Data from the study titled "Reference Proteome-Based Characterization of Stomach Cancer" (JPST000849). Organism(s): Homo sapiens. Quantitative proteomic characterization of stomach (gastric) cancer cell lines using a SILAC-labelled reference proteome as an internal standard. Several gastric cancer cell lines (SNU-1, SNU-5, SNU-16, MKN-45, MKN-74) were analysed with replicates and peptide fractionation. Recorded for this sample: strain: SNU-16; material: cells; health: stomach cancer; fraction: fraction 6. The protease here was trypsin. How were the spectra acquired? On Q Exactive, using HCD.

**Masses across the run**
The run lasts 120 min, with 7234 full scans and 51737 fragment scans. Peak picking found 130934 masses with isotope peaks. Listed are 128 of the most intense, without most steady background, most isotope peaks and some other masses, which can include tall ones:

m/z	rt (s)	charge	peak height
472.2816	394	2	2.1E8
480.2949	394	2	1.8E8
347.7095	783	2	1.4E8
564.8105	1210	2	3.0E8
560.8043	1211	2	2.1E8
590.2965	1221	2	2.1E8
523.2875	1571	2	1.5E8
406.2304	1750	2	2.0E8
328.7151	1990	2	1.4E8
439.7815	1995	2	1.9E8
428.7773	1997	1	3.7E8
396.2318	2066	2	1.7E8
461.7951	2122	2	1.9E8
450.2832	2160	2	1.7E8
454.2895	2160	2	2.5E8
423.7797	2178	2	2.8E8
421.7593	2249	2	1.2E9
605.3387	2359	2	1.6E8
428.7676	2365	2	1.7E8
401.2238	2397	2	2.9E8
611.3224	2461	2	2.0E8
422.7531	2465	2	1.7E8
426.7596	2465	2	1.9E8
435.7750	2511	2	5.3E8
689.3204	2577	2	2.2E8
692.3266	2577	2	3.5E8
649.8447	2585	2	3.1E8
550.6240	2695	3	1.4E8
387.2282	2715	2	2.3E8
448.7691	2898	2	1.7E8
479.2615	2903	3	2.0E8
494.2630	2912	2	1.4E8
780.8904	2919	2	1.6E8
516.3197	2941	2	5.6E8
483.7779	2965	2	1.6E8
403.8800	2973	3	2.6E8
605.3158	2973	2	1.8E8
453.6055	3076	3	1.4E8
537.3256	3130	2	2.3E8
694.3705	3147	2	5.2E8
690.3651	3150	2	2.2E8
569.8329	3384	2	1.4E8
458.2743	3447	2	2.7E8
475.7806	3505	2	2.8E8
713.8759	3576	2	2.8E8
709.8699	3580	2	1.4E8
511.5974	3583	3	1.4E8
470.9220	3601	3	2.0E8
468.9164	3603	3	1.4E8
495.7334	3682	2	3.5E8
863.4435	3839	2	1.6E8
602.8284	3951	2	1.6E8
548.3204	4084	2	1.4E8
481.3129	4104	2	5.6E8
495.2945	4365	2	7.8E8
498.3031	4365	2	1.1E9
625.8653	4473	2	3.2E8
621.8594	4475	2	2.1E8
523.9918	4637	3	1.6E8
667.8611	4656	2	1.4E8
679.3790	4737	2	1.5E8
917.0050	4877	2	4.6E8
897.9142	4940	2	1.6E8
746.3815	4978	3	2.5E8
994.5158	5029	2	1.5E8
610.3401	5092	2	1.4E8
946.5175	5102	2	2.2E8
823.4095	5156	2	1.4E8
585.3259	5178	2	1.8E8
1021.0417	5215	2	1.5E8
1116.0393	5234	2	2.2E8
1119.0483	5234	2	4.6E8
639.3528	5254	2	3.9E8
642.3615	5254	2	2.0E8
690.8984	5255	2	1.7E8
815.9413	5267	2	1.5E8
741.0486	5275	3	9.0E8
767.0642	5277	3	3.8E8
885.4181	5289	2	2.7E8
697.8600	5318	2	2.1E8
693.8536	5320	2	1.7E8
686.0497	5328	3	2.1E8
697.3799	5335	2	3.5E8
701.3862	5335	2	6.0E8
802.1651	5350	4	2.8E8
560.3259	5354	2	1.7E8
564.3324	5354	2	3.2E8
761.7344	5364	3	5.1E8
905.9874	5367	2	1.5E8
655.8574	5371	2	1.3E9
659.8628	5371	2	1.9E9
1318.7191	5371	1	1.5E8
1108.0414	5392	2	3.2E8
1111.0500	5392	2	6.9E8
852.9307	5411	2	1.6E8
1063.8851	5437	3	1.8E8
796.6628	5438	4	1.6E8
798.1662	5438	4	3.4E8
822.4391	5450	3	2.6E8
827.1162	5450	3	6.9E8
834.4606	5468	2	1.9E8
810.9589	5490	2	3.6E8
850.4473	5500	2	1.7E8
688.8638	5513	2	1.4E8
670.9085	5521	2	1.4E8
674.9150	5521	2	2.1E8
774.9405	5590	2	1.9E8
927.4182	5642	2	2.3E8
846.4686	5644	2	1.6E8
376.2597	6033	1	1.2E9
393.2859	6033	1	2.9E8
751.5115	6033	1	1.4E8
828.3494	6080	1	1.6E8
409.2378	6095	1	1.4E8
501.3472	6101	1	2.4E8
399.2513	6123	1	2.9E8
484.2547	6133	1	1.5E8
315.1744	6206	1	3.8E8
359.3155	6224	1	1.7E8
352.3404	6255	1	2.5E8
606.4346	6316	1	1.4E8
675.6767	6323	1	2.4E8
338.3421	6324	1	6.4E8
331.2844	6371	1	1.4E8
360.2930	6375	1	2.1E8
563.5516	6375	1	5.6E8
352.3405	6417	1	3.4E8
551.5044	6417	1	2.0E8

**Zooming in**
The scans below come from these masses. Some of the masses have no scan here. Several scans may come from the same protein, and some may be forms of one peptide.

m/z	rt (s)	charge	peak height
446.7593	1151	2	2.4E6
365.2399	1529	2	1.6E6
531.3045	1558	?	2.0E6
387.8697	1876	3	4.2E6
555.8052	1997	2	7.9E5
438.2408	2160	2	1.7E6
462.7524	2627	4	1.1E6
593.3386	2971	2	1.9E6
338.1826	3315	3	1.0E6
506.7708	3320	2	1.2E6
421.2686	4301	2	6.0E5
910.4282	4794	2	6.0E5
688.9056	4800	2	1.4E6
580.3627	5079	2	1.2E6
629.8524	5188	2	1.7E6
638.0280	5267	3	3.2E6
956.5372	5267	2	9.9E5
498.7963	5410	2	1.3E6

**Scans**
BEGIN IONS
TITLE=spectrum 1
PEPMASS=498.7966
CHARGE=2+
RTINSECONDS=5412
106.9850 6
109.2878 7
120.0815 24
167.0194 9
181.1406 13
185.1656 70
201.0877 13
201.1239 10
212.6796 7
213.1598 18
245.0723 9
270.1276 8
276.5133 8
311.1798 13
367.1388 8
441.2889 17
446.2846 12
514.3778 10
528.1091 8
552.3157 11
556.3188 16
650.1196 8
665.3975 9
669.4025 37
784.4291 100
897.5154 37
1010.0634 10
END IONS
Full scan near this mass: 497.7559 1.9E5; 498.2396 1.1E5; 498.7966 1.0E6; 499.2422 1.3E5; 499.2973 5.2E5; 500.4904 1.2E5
Top hit: VLDLDLFR(+6)
Match probability: 0.99
From: Serine--tRNA ligase, cytoplasmic (SARS1, P49591)
Peak identities: 120.08 is immonium F, 181.14 is y1, 185.17 is a2, 213.16 is b2, 311.18 is y2-NH3, 441.29 is y3, 556.32 is y4, 669.40 is y5, 784.43 is y6, 897.52 is y7

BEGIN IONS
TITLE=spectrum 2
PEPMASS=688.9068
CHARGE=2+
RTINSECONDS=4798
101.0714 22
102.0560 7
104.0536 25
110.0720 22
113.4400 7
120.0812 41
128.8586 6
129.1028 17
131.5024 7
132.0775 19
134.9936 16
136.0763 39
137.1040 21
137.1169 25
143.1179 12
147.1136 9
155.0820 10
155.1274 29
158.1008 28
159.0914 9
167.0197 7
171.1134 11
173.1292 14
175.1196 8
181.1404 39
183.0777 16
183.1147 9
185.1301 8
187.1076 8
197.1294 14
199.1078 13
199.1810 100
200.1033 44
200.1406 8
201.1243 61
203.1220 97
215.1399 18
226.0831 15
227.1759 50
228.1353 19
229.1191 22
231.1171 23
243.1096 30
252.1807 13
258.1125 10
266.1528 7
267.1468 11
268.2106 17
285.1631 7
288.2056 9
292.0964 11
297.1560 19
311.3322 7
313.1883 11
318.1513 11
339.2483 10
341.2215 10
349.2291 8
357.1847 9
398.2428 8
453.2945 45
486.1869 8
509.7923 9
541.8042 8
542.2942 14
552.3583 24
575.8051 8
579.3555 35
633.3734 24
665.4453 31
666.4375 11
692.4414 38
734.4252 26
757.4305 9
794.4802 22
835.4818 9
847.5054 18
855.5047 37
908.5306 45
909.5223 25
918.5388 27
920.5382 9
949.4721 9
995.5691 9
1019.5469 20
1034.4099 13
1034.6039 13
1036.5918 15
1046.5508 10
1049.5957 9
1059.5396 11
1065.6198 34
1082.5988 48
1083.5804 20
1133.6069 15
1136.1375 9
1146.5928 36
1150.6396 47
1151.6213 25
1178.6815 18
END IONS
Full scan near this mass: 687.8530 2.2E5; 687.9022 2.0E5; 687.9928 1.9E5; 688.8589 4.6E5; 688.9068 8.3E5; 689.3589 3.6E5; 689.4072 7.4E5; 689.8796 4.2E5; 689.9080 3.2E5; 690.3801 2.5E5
Top hit: ILNQNELVNALK(+8)
Match probability: 0.99
From: EGF domain-specific O-linked N-acetylglucosamine transferase (EOGT, Q5NDL2)
Peak identities: 101.07 is immonium Q, 102.06 is immonium E, 137.12 is y1-H2O, 155.13 is y1, 199.18 is a2, 227.18 is b2, 268.21 is y2, 339.25 is y3, 341.22 is b3, 398.24 is LVNA internal, 453.29 is y4, 509.79 is y9-H2O^2, 552.36 is y5, 665.45 is y6, 794.48 is y7, 908.53 is y8, 1019.55 is y9-NH3, 1036.59 is y9, 1133.61 is y10-NH3, 1150.64 is y10

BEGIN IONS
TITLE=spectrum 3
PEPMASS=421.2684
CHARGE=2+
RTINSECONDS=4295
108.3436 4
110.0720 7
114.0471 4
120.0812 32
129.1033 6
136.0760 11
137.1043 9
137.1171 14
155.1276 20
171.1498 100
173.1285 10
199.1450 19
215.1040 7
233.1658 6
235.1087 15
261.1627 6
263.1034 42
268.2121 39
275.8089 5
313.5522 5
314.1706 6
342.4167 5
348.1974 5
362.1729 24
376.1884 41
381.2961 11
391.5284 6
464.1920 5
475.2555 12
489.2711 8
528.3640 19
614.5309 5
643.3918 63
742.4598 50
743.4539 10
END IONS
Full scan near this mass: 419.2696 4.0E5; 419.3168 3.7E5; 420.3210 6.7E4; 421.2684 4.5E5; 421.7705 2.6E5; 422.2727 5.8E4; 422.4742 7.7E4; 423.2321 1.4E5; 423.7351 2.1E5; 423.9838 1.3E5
Top hit: VVDFLLK(+8)
Match probability: 0.99
From: Lysophosphatidylcholine acyltransferase 1 (LPCAT1, Q8NF37)
Peak identities: 120.08 is immonium F, 137.12 is y1-H2O, 155.13 is y1, 171.15 is a2, 199.15 is b2, 215.10 is VD internal, 233.17 is FL-CO internal, 235.11 is DF-CO internal, 261.16 is FL internal, 263.10 is DF internal, 268.21 is y2, 314.17 is b3, 362.17 is VDF internal, 376.19 is DFL internal, 381.30 is y3, 475.26 is VDFL internal, 489.27 is DFLL internal, 528.36 is y4, 643.39 is y5, 742.46 is y6

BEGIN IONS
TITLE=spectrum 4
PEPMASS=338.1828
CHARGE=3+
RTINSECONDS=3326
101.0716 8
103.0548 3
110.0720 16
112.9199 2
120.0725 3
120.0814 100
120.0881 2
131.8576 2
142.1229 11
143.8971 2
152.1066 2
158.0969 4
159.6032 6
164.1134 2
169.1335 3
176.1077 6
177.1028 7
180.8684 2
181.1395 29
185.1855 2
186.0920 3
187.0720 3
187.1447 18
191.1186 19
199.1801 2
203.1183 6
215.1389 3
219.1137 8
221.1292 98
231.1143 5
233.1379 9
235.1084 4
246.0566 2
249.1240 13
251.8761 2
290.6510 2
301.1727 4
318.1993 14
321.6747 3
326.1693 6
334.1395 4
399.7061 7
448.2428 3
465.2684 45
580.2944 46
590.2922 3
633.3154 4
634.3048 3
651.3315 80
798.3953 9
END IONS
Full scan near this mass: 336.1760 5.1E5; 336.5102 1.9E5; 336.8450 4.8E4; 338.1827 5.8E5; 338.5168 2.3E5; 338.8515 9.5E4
Top hit: ITFADFHR(+6)
Match probability: 0.99
From: Lysophosphatidylcholine acyltransferase 1 (LPCAT1, Q8NF37)
Peak identities: 110.07 is immonium H, 120.08 is immonium F, 159.60 is y2^2, 164.11 is y1-NH3, 181.14 is y1, 187.07 is AD internal, 187.14 is a2, 191.12 is FA-CO internal, 215.14 is b2, 219.11 is FA internal, 221.13 is TF-CO internal, 231.11 is TF-H2O internal, 233.14 is y3^2, 249.12 is TF internal, 290.65 is y4^2, 301.17 is y2-NH3, 318.20 is y2, 326.17 is y5^2, 334.14 is FAD internal, 399.71 is y6^2, 448.24 is y3-NH3, 465.27 is y3, 580.29 is y4, 633.32 is y5-H2O, 634.30 is y5-NH3, 651.33 is y5, 798.40 is y6

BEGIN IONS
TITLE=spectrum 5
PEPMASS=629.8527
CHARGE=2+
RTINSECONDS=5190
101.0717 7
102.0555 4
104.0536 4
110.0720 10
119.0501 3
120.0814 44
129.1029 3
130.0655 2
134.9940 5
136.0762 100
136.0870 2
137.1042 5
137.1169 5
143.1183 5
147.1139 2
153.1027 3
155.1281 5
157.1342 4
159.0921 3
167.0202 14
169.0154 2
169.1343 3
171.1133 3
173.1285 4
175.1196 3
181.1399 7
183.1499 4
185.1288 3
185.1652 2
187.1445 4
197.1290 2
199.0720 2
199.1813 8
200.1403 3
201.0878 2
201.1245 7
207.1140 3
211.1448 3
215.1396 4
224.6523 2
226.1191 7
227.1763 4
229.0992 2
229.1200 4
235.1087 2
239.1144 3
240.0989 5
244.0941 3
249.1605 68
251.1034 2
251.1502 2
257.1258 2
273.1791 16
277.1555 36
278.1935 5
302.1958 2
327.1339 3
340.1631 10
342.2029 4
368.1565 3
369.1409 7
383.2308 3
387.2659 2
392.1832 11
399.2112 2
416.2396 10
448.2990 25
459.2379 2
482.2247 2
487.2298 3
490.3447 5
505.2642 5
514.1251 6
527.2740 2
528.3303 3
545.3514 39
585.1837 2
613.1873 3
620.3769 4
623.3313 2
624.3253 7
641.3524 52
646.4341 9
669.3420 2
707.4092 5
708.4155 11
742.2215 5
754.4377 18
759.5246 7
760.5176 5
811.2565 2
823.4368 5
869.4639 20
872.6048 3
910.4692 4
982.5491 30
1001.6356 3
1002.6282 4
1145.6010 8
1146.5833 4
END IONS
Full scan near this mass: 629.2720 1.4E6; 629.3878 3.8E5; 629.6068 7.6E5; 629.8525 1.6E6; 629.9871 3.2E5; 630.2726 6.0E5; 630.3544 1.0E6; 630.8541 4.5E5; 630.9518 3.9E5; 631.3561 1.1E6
Top hit: IYLDLPQNFK(+8)
Match probability: 0.99
From: E3 ubiquitin-protein ligase RNF14 (RNF14, Q9UBS8)
Peak identities: 101.07 is immonium Q, 120.08 is immonium F, 136.08 is immonium Y, 137.12 is y1-H2O, 155.13 is y1, 183.15 is LP-CO internal, 201.12 is LD-CO internal, 211.14 is LP internal, 226.12 is PQ internal, 229.12 is LD internal, 249.16 is a2, 277.16 is b2, 302.20 is y2, 340.16 is PQN internal, 342.20 is LDL internal, 392.18 is YLD internal, 399.21 is y3-NH3, 416.24 is y3, 487.23 is PQNF internal, 505.26 is b4, 527.27 is y4-NH3, 624.33 is y5-NH3, 641.35 is y5, 754.44 is y6, 869.46 is y7, 982.55 is y8, 1145.60 is y9

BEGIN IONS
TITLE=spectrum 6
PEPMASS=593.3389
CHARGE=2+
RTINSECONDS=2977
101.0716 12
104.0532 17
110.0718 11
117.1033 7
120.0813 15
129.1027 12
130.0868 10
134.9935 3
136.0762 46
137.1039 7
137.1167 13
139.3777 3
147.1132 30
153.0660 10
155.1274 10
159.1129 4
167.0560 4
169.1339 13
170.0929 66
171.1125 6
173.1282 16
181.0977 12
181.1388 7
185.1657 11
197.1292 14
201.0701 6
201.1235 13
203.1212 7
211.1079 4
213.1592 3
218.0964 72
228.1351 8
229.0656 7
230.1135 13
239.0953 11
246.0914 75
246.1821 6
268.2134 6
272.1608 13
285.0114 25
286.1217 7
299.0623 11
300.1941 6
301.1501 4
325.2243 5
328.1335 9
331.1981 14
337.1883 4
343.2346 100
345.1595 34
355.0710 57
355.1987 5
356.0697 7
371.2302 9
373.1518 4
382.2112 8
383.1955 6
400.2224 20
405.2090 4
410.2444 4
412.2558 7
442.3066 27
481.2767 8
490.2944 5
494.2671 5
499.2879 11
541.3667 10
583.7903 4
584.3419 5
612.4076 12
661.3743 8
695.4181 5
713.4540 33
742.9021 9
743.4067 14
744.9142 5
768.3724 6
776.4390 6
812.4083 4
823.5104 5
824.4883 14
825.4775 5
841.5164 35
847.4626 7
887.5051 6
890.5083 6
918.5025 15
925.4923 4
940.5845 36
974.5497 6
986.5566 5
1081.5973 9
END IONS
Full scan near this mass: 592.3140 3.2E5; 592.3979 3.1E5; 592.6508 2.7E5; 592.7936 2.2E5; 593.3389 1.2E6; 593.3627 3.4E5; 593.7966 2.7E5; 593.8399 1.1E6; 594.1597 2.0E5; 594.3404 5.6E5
Top hit: NMVQTAVVPVK
Match probability: 0.99
From: Nuclear inhibitor of protein phosphatase 1 (PPP1R8, Q12972)
Peak identities: 101.07 is immonium Q, 104.05 is immonium M, 129.10 is y1-H2O, 130.09 is y1-NH3, 147.11 is y1, 169.13 is VP-CO internal, 171.11 is AV internal, 197.13 is VP internal, 218.10 is a2, 228.14 is VQ internal, 229.07 is b2-NH3, 230.11 is QT internal, 246.09 is b2, 246.18 is y2, 272.16 is TAV internal, 301.15 is QTA internal, 325.22 is y3-H2O, 328.13 is b3-NH3, 343.23 is y3, 345.16 is b3, 371.23 is TAVV internal, 400.22 is VQTA internal, 412.26 is y8-H2O^2, 442.31 is y4, 541.37 is y5, 612.41 is y6, 713.45 is y7, 823.51 is y8-H2O, 824.49 is y8-NH3, 841.52 is y8, 940.58 is y9

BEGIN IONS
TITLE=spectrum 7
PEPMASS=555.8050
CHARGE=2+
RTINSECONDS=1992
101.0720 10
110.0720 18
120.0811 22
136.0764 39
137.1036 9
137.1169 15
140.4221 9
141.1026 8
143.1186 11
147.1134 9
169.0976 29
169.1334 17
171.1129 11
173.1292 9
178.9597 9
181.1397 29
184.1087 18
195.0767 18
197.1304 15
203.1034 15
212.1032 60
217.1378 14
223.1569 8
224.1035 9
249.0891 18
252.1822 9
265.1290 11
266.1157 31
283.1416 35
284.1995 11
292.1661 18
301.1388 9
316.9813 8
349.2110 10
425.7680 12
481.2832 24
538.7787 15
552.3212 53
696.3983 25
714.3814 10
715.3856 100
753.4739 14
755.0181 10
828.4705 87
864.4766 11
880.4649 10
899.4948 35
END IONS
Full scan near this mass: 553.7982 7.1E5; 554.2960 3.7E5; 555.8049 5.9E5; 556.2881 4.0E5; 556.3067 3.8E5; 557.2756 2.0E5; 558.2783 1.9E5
Top hit: NPALYASNVR(+6)
Match probability: 0.99
From: Lysophosphatidylcholine acyltransferase 1 (LPCAT1, Q8NF37)
Peak identities: 136.08 is immonium Y, 141.10 is PA-CO internal, 169.10 is PA internal, 181.14 is y1, 184.11 is a2, 195.08 is b2-NH3, 212.10 is b2, 265.13 is b3-H2O, 266.12 is b3-NH3, 283.14 is b3, 481.28 is y4, 552.32 is y5, 715.39 is y6, 828.47 is y7

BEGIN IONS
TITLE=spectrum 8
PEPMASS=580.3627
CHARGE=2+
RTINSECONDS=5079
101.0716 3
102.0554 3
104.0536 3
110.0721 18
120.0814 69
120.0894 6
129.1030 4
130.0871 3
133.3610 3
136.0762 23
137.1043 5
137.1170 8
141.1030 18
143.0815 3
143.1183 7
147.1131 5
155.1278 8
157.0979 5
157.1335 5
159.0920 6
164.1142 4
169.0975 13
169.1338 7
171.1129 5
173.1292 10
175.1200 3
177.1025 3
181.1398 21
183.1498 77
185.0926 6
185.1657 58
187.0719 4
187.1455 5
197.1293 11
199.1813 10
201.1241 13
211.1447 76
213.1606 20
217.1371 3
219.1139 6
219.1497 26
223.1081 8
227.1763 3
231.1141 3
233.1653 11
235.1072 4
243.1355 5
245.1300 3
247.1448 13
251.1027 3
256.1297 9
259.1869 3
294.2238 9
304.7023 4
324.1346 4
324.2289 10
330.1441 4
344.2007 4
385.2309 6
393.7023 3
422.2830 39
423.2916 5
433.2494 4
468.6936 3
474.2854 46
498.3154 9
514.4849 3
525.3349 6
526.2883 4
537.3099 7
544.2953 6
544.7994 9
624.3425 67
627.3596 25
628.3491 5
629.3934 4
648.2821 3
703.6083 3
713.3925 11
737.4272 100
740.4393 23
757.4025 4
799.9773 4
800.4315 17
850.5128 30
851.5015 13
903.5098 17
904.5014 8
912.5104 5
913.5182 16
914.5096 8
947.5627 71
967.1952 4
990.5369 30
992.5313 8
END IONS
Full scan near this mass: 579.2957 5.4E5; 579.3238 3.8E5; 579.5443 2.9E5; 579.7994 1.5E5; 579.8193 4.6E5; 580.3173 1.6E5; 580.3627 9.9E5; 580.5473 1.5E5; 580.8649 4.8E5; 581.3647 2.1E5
Top hit: VIPLISDAGLR(+6)
Match probability: 0.99
From: LETM1 domain-containing protein 1 (LETMD1, Q6P1Q0)
Peak identities: 164.11 is y1-NH3, 181.14 is y1, 185.17 is a2, 213.16 is b2, 294.22 is y2, 324.23 is IPL internal, 422.28 is y4, 474.29 is y9^2, 526.29 is PLISD internal, 537.31 is y5, 624.34 is y6, 737.43 is y7, 850.51 is y8, 947.56 is y9

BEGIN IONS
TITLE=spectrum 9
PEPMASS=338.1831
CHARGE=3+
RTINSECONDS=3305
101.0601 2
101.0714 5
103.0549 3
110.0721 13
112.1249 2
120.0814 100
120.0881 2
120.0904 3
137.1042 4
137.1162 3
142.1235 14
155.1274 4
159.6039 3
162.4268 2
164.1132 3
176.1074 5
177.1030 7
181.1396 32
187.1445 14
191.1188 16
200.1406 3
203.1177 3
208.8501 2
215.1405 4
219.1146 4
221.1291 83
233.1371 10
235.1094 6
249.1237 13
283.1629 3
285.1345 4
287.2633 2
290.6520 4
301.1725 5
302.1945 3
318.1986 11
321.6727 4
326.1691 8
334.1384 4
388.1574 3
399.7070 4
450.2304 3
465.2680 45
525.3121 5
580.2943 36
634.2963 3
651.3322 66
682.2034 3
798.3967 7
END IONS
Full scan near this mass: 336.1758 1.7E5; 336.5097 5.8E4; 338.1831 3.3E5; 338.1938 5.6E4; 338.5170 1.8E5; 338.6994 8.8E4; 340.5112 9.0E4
The same precursor as scan 4 and at about the same time. The peaks in common include scan 4's y3, y3^2, y4, y4^2, y5, y5^2, y6 and y6^2.
Top hit: ITFADFHR(+6)
Match probability: 0.99
From: Lysophosphatidylcholine acyltransferase 1 (LPCAT1, Q8NF37)
Peak identities: 110.07 is immonium H, 120.08 is immonium F, 159.60 is y2^2, 164.11 is y1-NH3, 181.14 is y1, 187.14 is a2, 191.12 is FA-CO internal, 215.14 is b2, 219.11 is FA internal, 221.13 is TF-CO internal, 233.14 is y3^2, 249.12 is TF internal, 285.13 is FH internal, 290.65 is y4^2, 301.17 is y2-NH3, 318.20 is y2, 326.17 is y5^2, 334.14 is FAD internal, 399.71 is y6^2, 450.23 is y7^2, 465.27 is y3, 580.29 is y4, 634.30 is y5-NH3, 651.33 is y5, 798.40 is y6

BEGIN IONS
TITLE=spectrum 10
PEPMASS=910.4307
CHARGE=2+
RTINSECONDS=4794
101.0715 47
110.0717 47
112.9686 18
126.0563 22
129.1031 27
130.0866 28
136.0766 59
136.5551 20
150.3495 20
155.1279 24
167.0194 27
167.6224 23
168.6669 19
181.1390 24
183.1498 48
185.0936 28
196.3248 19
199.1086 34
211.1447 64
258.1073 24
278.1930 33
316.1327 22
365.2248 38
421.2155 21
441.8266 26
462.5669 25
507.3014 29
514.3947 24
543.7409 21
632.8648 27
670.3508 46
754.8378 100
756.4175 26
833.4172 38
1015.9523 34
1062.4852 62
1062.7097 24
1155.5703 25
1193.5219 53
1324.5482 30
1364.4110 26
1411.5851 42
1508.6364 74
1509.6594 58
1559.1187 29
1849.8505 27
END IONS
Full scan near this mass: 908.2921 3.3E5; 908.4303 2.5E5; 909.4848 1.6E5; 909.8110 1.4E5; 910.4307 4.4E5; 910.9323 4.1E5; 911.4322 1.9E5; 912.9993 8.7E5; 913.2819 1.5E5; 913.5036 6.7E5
Top hit: LPTPSMMNDYYAASPR(+6)
Match probability: 0.99
From: Zinc finger protein 638 (ZNF638, Q14966)
Peak identities: 136.08 is immonium Y, 181.14 is y1, 183.15 is a2, 199.11 is PT internal, 211.14 is b2, 278.19 is y2, 316.13 is PSM internal, 365.22 is y3, 507.30 is y5, 670.35 is y6, 754.84 is y13^2, 833.42 is y7, 1062.49 is y9, 1193.52 is y10, 1411.59 is y12, 1508.64 is y13

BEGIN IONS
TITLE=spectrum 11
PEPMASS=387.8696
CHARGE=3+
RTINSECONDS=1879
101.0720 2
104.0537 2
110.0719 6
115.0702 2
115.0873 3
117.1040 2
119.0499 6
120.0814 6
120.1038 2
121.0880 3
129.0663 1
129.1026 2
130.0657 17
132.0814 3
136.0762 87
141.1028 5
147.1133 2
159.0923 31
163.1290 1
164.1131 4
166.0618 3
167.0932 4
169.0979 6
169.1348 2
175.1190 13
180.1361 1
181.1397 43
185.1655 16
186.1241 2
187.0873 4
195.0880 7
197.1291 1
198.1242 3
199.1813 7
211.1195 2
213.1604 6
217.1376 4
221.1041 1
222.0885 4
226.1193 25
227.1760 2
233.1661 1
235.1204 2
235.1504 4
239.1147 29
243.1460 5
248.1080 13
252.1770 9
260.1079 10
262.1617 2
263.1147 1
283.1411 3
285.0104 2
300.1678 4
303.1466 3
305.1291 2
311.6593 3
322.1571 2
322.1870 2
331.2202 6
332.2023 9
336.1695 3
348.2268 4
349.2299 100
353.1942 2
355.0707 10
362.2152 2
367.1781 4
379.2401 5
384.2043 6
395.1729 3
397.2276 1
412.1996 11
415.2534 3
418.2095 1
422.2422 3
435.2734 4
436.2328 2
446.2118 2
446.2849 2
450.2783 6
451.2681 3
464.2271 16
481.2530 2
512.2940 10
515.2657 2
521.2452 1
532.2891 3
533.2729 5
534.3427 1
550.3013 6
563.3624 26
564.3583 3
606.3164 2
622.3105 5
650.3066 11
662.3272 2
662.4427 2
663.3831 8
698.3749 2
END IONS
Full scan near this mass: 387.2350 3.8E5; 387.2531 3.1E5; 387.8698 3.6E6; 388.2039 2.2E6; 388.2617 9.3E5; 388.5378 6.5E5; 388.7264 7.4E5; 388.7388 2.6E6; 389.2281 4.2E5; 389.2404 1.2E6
Top hit: THPQWYPAR(+6)
Match probability: 0.99
From: Very-long-chain enoyl-CoA reductase (TECR, Q9NZ01)
Peak identities: 101.07 is immonium Q, 110.07 is immonium H, 136.08 is immonium Y, 141.10 is PA-CO internal, 159.09 is immonium W, 163.13 is y1-H2O, 164.11 is y1-NH3, 169.10 is PA internal, 175.12 is y3^2, 181.14 is y1, 198.12 is PQ-CO internal, 211.12 is a2, 221.10 is b2-H2O, 226.12 is PQ internal, 235.12 is HP internal, 235.15 is y2-NH3, 239.11 is b2, 252.18 is y2, 331.22 is y3-H2O, 332.20 is y3-NH3, 336.17 is b3, 349.23 is y3, 412.20 is PQW internal, 436.23 is a4, 446.21 is b4-H2O, 464.23 is b4, 512.29 is y4, 622.31 is a5, 650.31 is b5, 698.37 is y5

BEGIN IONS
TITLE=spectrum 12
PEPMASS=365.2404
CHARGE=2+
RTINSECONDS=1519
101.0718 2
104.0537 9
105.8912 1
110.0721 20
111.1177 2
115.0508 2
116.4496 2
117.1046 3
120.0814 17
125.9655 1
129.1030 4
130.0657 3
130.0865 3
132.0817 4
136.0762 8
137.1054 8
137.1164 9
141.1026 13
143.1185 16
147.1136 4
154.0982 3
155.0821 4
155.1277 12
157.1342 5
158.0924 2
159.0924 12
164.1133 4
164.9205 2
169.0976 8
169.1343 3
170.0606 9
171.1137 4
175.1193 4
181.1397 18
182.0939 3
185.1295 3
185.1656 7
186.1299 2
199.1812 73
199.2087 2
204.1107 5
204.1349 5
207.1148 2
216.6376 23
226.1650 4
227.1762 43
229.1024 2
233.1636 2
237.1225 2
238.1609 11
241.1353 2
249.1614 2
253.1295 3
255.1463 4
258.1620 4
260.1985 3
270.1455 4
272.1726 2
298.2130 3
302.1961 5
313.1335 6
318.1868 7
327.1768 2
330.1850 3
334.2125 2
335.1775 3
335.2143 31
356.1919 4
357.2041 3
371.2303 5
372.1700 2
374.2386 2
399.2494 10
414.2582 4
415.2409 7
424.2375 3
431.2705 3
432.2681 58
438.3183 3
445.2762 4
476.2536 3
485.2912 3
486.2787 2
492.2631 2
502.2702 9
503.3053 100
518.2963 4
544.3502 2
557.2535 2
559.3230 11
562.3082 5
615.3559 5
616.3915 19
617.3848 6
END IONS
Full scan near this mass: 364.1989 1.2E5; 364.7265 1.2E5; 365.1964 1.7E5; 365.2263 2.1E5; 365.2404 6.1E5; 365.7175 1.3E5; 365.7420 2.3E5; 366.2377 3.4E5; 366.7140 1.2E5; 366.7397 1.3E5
Top hit: LLAPPGR(+6)
Match probability: 0.99
From: Lysophosphatidylcholine acyltransferase 1 (LPCAT1, Q8NF37) (or a close relative)
Peak identities: 141.10 is AP-CO internal, 155.08 is PG internal, 157.13 is LA-CO internal, 164.11 is y1-NH3, 169.10 is AP internal, 181.14 is y1, 185.13 is LA internal, 199.18 is a2, 216.64 is y4^2, 227.18 is b2, 238.16 is y2, 298.21 is b3, 318.19 is y3-NH3, 335.21 is y3, 414.26 is y4-H2O, 415.24 is y4-NH3, 432.27 is y4, 486.28 is y5-NH3, 503.31 is y5, 616.39 is y6

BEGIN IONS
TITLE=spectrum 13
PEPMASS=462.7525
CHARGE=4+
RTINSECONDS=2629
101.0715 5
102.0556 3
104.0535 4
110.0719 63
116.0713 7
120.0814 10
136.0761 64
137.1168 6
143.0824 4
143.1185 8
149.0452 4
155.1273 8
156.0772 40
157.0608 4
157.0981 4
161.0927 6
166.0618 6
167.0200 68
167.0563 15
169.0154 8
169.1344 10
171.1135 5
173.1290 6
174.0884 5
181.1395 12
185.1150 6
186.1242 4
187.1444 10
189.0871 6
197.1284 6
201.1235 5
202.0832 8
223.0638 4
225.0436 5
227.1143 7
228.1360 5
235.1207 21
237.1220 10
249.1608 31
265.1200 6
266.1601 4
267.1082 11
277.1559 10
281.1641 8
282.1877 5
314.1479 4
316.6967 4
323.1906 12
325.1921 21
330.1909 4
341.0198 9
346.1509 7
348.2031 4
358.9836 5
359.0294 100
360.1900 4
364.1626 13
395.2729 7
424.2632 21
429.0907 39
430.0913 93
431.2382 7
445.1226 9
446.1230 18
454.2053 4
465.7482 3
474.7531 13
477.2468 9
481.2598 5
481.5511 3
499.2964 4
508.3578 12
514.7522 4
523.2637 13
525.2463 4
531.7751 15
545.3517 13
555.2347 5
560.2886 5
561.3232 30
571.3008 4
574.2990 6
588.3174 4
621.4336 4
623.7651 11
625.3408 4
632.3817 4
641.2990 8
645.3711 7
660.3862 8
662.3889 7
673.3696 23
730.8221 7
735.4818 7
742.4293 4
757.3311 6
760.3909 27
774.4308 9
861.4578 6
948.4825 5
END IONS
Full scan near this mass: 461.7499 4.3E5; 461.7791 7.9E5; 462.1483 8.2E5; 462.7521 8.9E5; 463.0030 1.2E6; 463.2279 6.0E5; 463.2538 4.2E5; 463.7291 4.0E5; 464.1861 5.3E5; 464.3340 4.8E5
Top hit: IPHEPVINSSNVHVGSR(+6)
Match probability: 0.99
From: Zinc finger protein 638 (ZNF638, Q14966)
Peak identities: 102.06 is immonium E, 110.07 is immonium H, 181.14 is y1, 281.16 is y5^2, 325.19 is y3, 330.19 is b3-H2O, 346.15 is PHE-H2O internal, 348.20 is b3, 364.16 is PHE internal, 424.26 is y4, 431.24 is y8^2, 465.75 is y9-H2O^2, 474.75 is y9^2, 477.25 is b4, 523.26 is y10-NH3^2, 531.78 is y10^2, 561.32 is y5, 574.30 is b5, 588.32 is y11^2, 645.37 is a6, 660.39 is y6, 673.37 is b6, 774.43 is y7, 861.46 is y8

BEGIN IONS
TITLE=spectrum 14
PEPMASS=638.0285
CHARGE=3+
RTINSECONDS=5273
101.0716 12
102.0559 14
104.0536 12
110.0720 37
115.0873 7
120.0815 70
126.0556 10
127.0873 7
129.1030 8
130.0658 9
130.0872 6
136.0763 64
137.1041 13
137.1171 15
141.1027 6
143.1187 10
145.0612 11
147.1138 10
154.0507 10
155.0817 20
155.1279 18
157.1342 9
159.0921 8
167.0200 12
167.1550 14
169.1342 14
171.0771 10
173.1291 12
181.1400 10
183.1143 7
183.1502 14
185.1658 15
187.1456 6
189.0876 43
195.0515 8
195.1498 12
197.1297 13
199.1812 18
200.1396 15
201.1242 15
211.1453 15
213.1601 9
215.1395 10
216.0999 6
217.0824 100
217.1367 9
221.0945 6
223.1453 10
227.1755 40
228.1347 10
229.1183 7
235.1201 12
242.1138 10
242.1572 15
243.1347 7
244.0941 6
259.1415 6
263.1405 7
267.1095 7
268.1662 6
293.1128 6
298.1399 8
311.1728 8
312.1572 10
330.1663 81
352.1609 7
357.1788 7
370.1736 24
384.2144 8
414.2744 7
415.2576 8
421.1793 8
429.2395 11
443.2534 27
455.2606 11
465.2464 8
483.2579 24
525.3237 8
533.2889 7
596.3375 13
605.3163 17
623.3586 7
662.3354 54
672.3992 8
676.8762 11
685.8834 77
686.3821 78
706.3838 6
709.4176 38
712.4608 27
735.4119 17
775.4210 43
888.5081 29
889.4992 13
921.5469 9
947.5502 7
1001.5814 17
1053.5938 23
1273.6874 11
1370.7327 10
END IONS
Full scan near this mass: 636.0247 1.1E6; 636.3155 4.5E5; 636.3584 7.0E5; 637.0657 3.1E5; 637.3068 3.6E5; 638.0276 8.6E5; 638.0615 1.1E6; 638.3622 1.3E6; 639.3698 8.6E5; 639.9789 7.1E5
Top hit: SELLVPGSQLILGPHESK(+8)
Match probability: 0.99
From: Ribonucleases P/MRP protein subunit POP1 (POP1, Q99575)
Peak identities: 101.07 is immonium Q, 102.06 is immonium E, 110.07 is immonium H, 137.12 is y1-H2O, 155.13 is y1, 189.09 is a2, 217.08 is b2, 242.11 is PGS internal, 242.16 is y2, 268.17 is LGP internal, 312.16 is b3-H2O, 330.17 is b3, 370.17 is PGSQ internal, 415.26 is a4, 443.25 is b4, 483.26 is PGSQL internal, 596.34 is PGSQLI internal, 605.32 is y5, 662.34 is y6, 676.88 is y13-H2O^2, 685.88 is y13^2, 686.38 is y13^2 13C, 735.41 is y14^2, 775.42 is y7, 888.51 is y8, 1001.58 is y9, 1273.69 is y12, 1370.73 is y13

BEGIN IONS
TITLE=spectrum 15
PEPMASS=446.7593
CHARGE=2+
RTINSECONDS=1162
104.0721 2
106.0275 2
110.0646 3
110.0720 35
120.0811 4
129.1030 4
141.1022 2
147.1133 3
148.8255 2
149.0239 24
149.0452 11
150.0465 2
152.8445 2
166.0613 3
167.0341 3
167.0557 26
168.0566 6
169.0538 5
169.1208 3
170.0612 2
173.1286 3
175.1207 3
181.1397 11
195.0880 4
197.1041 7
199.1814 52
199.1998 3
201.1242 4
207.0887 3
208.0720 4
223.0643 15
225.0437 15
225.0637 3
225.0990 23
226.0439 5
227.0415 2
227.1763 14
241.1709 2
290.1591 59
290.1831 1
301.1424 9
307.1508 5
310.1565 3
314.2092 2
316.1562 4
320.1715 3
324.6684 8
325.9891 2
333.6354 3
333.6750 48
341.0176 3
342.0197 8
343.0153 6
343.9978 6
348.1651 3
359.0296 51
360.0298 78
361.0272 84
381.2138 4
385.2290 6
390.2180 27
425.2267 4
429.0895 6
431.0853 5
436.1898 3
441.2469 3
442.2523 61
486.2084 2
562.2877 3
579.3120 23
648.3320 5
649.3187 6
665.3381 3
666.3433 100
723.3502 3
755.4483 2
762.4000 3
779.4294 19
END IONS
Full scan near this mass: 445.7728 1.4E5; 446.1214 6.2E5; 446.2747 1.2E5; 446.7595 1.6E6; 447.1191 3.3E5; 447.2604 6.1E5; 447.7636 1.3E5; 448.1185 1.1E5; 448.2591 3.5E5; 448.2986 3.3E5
Top hit: ILSHGGFR(+6)
Match probability: 0.99
From: Interleukin enhancer-binding factor 2 (ILF2, Q12905)
Peak identities: 110.07 is immonium H, 120.08 is immonium F, 173.13 is LS-CO internal, 181.14 is y1, 195.09 is HG internal, 197.10 is SH-CO internal, 199.18 is a2, 201.12 is LS internal, 207.09 is SH-H2O internal, 225.10 is SH internal, 227.18 is b2, 290.16 is y5^2, 314.21 is b3, 324.67 is y6-H2O^2, 333.68 is y6^2, 381.21 is y7-H2O^2, 385.23 is y3, 390.22 is y7^2, 425.23 is y4-NH3, 442.25 is y4, 562.29 is y5-NH3, 579.31 is y5, 648.33 is y6-H2O, 649.32 is y6-NH3, 666.34 is y6, 762.40 is y7-NH3, 779.43 is y7

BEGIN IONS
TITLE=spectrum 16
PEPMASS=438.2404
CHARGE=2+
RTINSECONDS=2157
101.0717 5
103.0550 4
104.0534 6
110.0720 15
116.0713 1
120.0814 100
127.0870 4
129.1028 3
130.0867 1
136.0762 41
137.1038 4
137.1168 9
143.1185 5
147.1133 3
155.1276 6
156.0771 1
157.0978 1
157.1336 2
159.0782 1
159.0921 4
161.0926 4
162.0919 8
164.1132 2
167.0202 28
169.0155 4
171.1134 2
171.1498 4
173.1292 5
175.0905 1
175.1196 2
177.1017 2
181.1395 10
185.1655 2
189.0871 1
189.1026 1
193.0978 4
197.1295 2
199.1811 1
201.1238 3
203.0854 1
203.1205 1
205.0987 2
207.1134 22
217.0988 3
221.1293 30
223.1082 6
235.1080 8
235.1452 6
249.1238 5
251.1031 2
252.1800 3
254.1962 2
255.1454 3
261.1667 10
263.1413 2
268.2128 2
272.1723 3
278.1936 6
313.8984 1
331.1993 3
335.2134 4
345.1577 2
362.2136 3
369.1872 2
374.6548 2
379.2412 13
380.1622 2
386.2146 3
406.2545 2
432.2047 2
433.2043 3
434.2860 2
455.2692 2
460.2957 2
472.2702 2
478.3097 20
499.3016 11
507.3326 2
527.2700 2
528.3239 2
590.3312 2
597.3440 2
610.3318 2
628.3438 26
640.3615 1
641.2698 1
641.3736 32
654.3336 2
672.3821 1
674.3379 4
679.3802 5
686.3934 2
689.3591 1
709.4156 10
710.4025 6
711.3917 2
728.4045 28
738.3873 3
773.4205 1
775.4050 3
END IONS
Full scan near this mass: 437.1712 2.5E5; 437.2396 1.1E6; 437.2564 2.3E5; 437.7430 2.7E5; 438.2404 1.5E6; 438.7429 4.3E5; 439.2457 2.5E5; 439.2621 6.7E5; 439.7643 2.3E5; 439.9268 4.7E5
Top hit: FSYVTPR(+6)
Match probability: 0.99
From: Ubiquitin carboxyl-terminal hydrolase 15 (USP15, Q9Y4E8)
Peak identities: 120.08 is immonium F, 136.08 is immonium Y, 164.11 is y1-NH3, 173.13 is VT-CO internal, 181.14 is y1, 201.12 is VT internal, 207.11 is a2, 217.10 is b2-H2O, 223.11 is SY-CO internal, 235.11 is b2, 235.15 is YV-CO internal, 251.10 is SY internal, 261.17 is y2-NH3, 263.14 is YV internal, 278.19 is y2, 362.21 is y3-NH3, 379.24 is y3, 380.16 is b3-H2O, 460.30 is y4-H2O, 478.31 is y4, 641.37 is y5, 728.40 is y6

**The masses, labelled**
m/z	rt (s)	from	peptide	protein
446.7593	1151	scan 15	ILSHGGFR(+6)	ILF2
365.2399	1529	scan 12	LLAPPGR(+6)	LPCAT1 (or a close relative)
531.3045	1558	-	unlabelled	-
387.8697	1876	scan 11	THPQWYPAR(+6)	TECR
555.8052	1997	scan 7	NPALYASNVR(+6)	LPCAT1
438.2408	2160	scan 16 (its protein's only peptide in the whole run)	FSYVTPR(+6)	USP15 (rests on one peptide)
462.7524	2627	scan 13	IPHEPVINSSNVHVGSR(+6)	ZNF638
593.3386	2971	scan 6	NMVQTAVVPVK	PPP1R8
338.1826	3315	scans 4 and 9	ITFADFHR(+6)	LPCAT1
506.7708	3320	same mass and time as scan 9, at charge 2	ITFADFHR(+6)	LPCAT1
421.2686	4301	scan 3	VVDFLLK(+8)	LPCAT1
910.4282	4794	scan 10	LPTPSMMNDYYAASPR(+6)	ZNF638
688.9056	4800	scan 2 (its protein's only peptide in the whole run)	ILNQNELVNALK(+8)	EOGT (rests on one peptide)
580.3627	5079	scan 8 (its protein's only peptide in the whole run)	VIPLISDAGLR(+6)	LETMD1 (rests on one peptide)
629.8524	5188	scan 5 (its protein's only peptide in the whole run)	IYLDLPQNFK(+8)	RNF14 (rests on one peptide)
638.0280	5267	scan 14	SELLVPGSQLILGPHESK(+8)	POP1
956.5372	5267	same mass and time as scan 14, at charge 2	SELLVPGSQLILGPHESK(+8)	POP1
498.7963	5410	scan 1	VLDLDLFR(+6)	SARS1

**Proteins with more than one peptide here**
- Scans 3, 4, 7, 9 and 12: 4 peptides of Lysophosphatidylcholine acyltransferase 1 (LPCAT1, Q8NF37). These scans cover residues 23-29, 94-100, 286-295 and 471-478 of its 534 residues. 1 of the peptides could also come from a close relative.
- Scans 10 and 13: 2 peptides of Zinc finger protein 638 (ZNF638, Q14966). These scans cover residues 351-367 and 407-422 of its 1978 residues.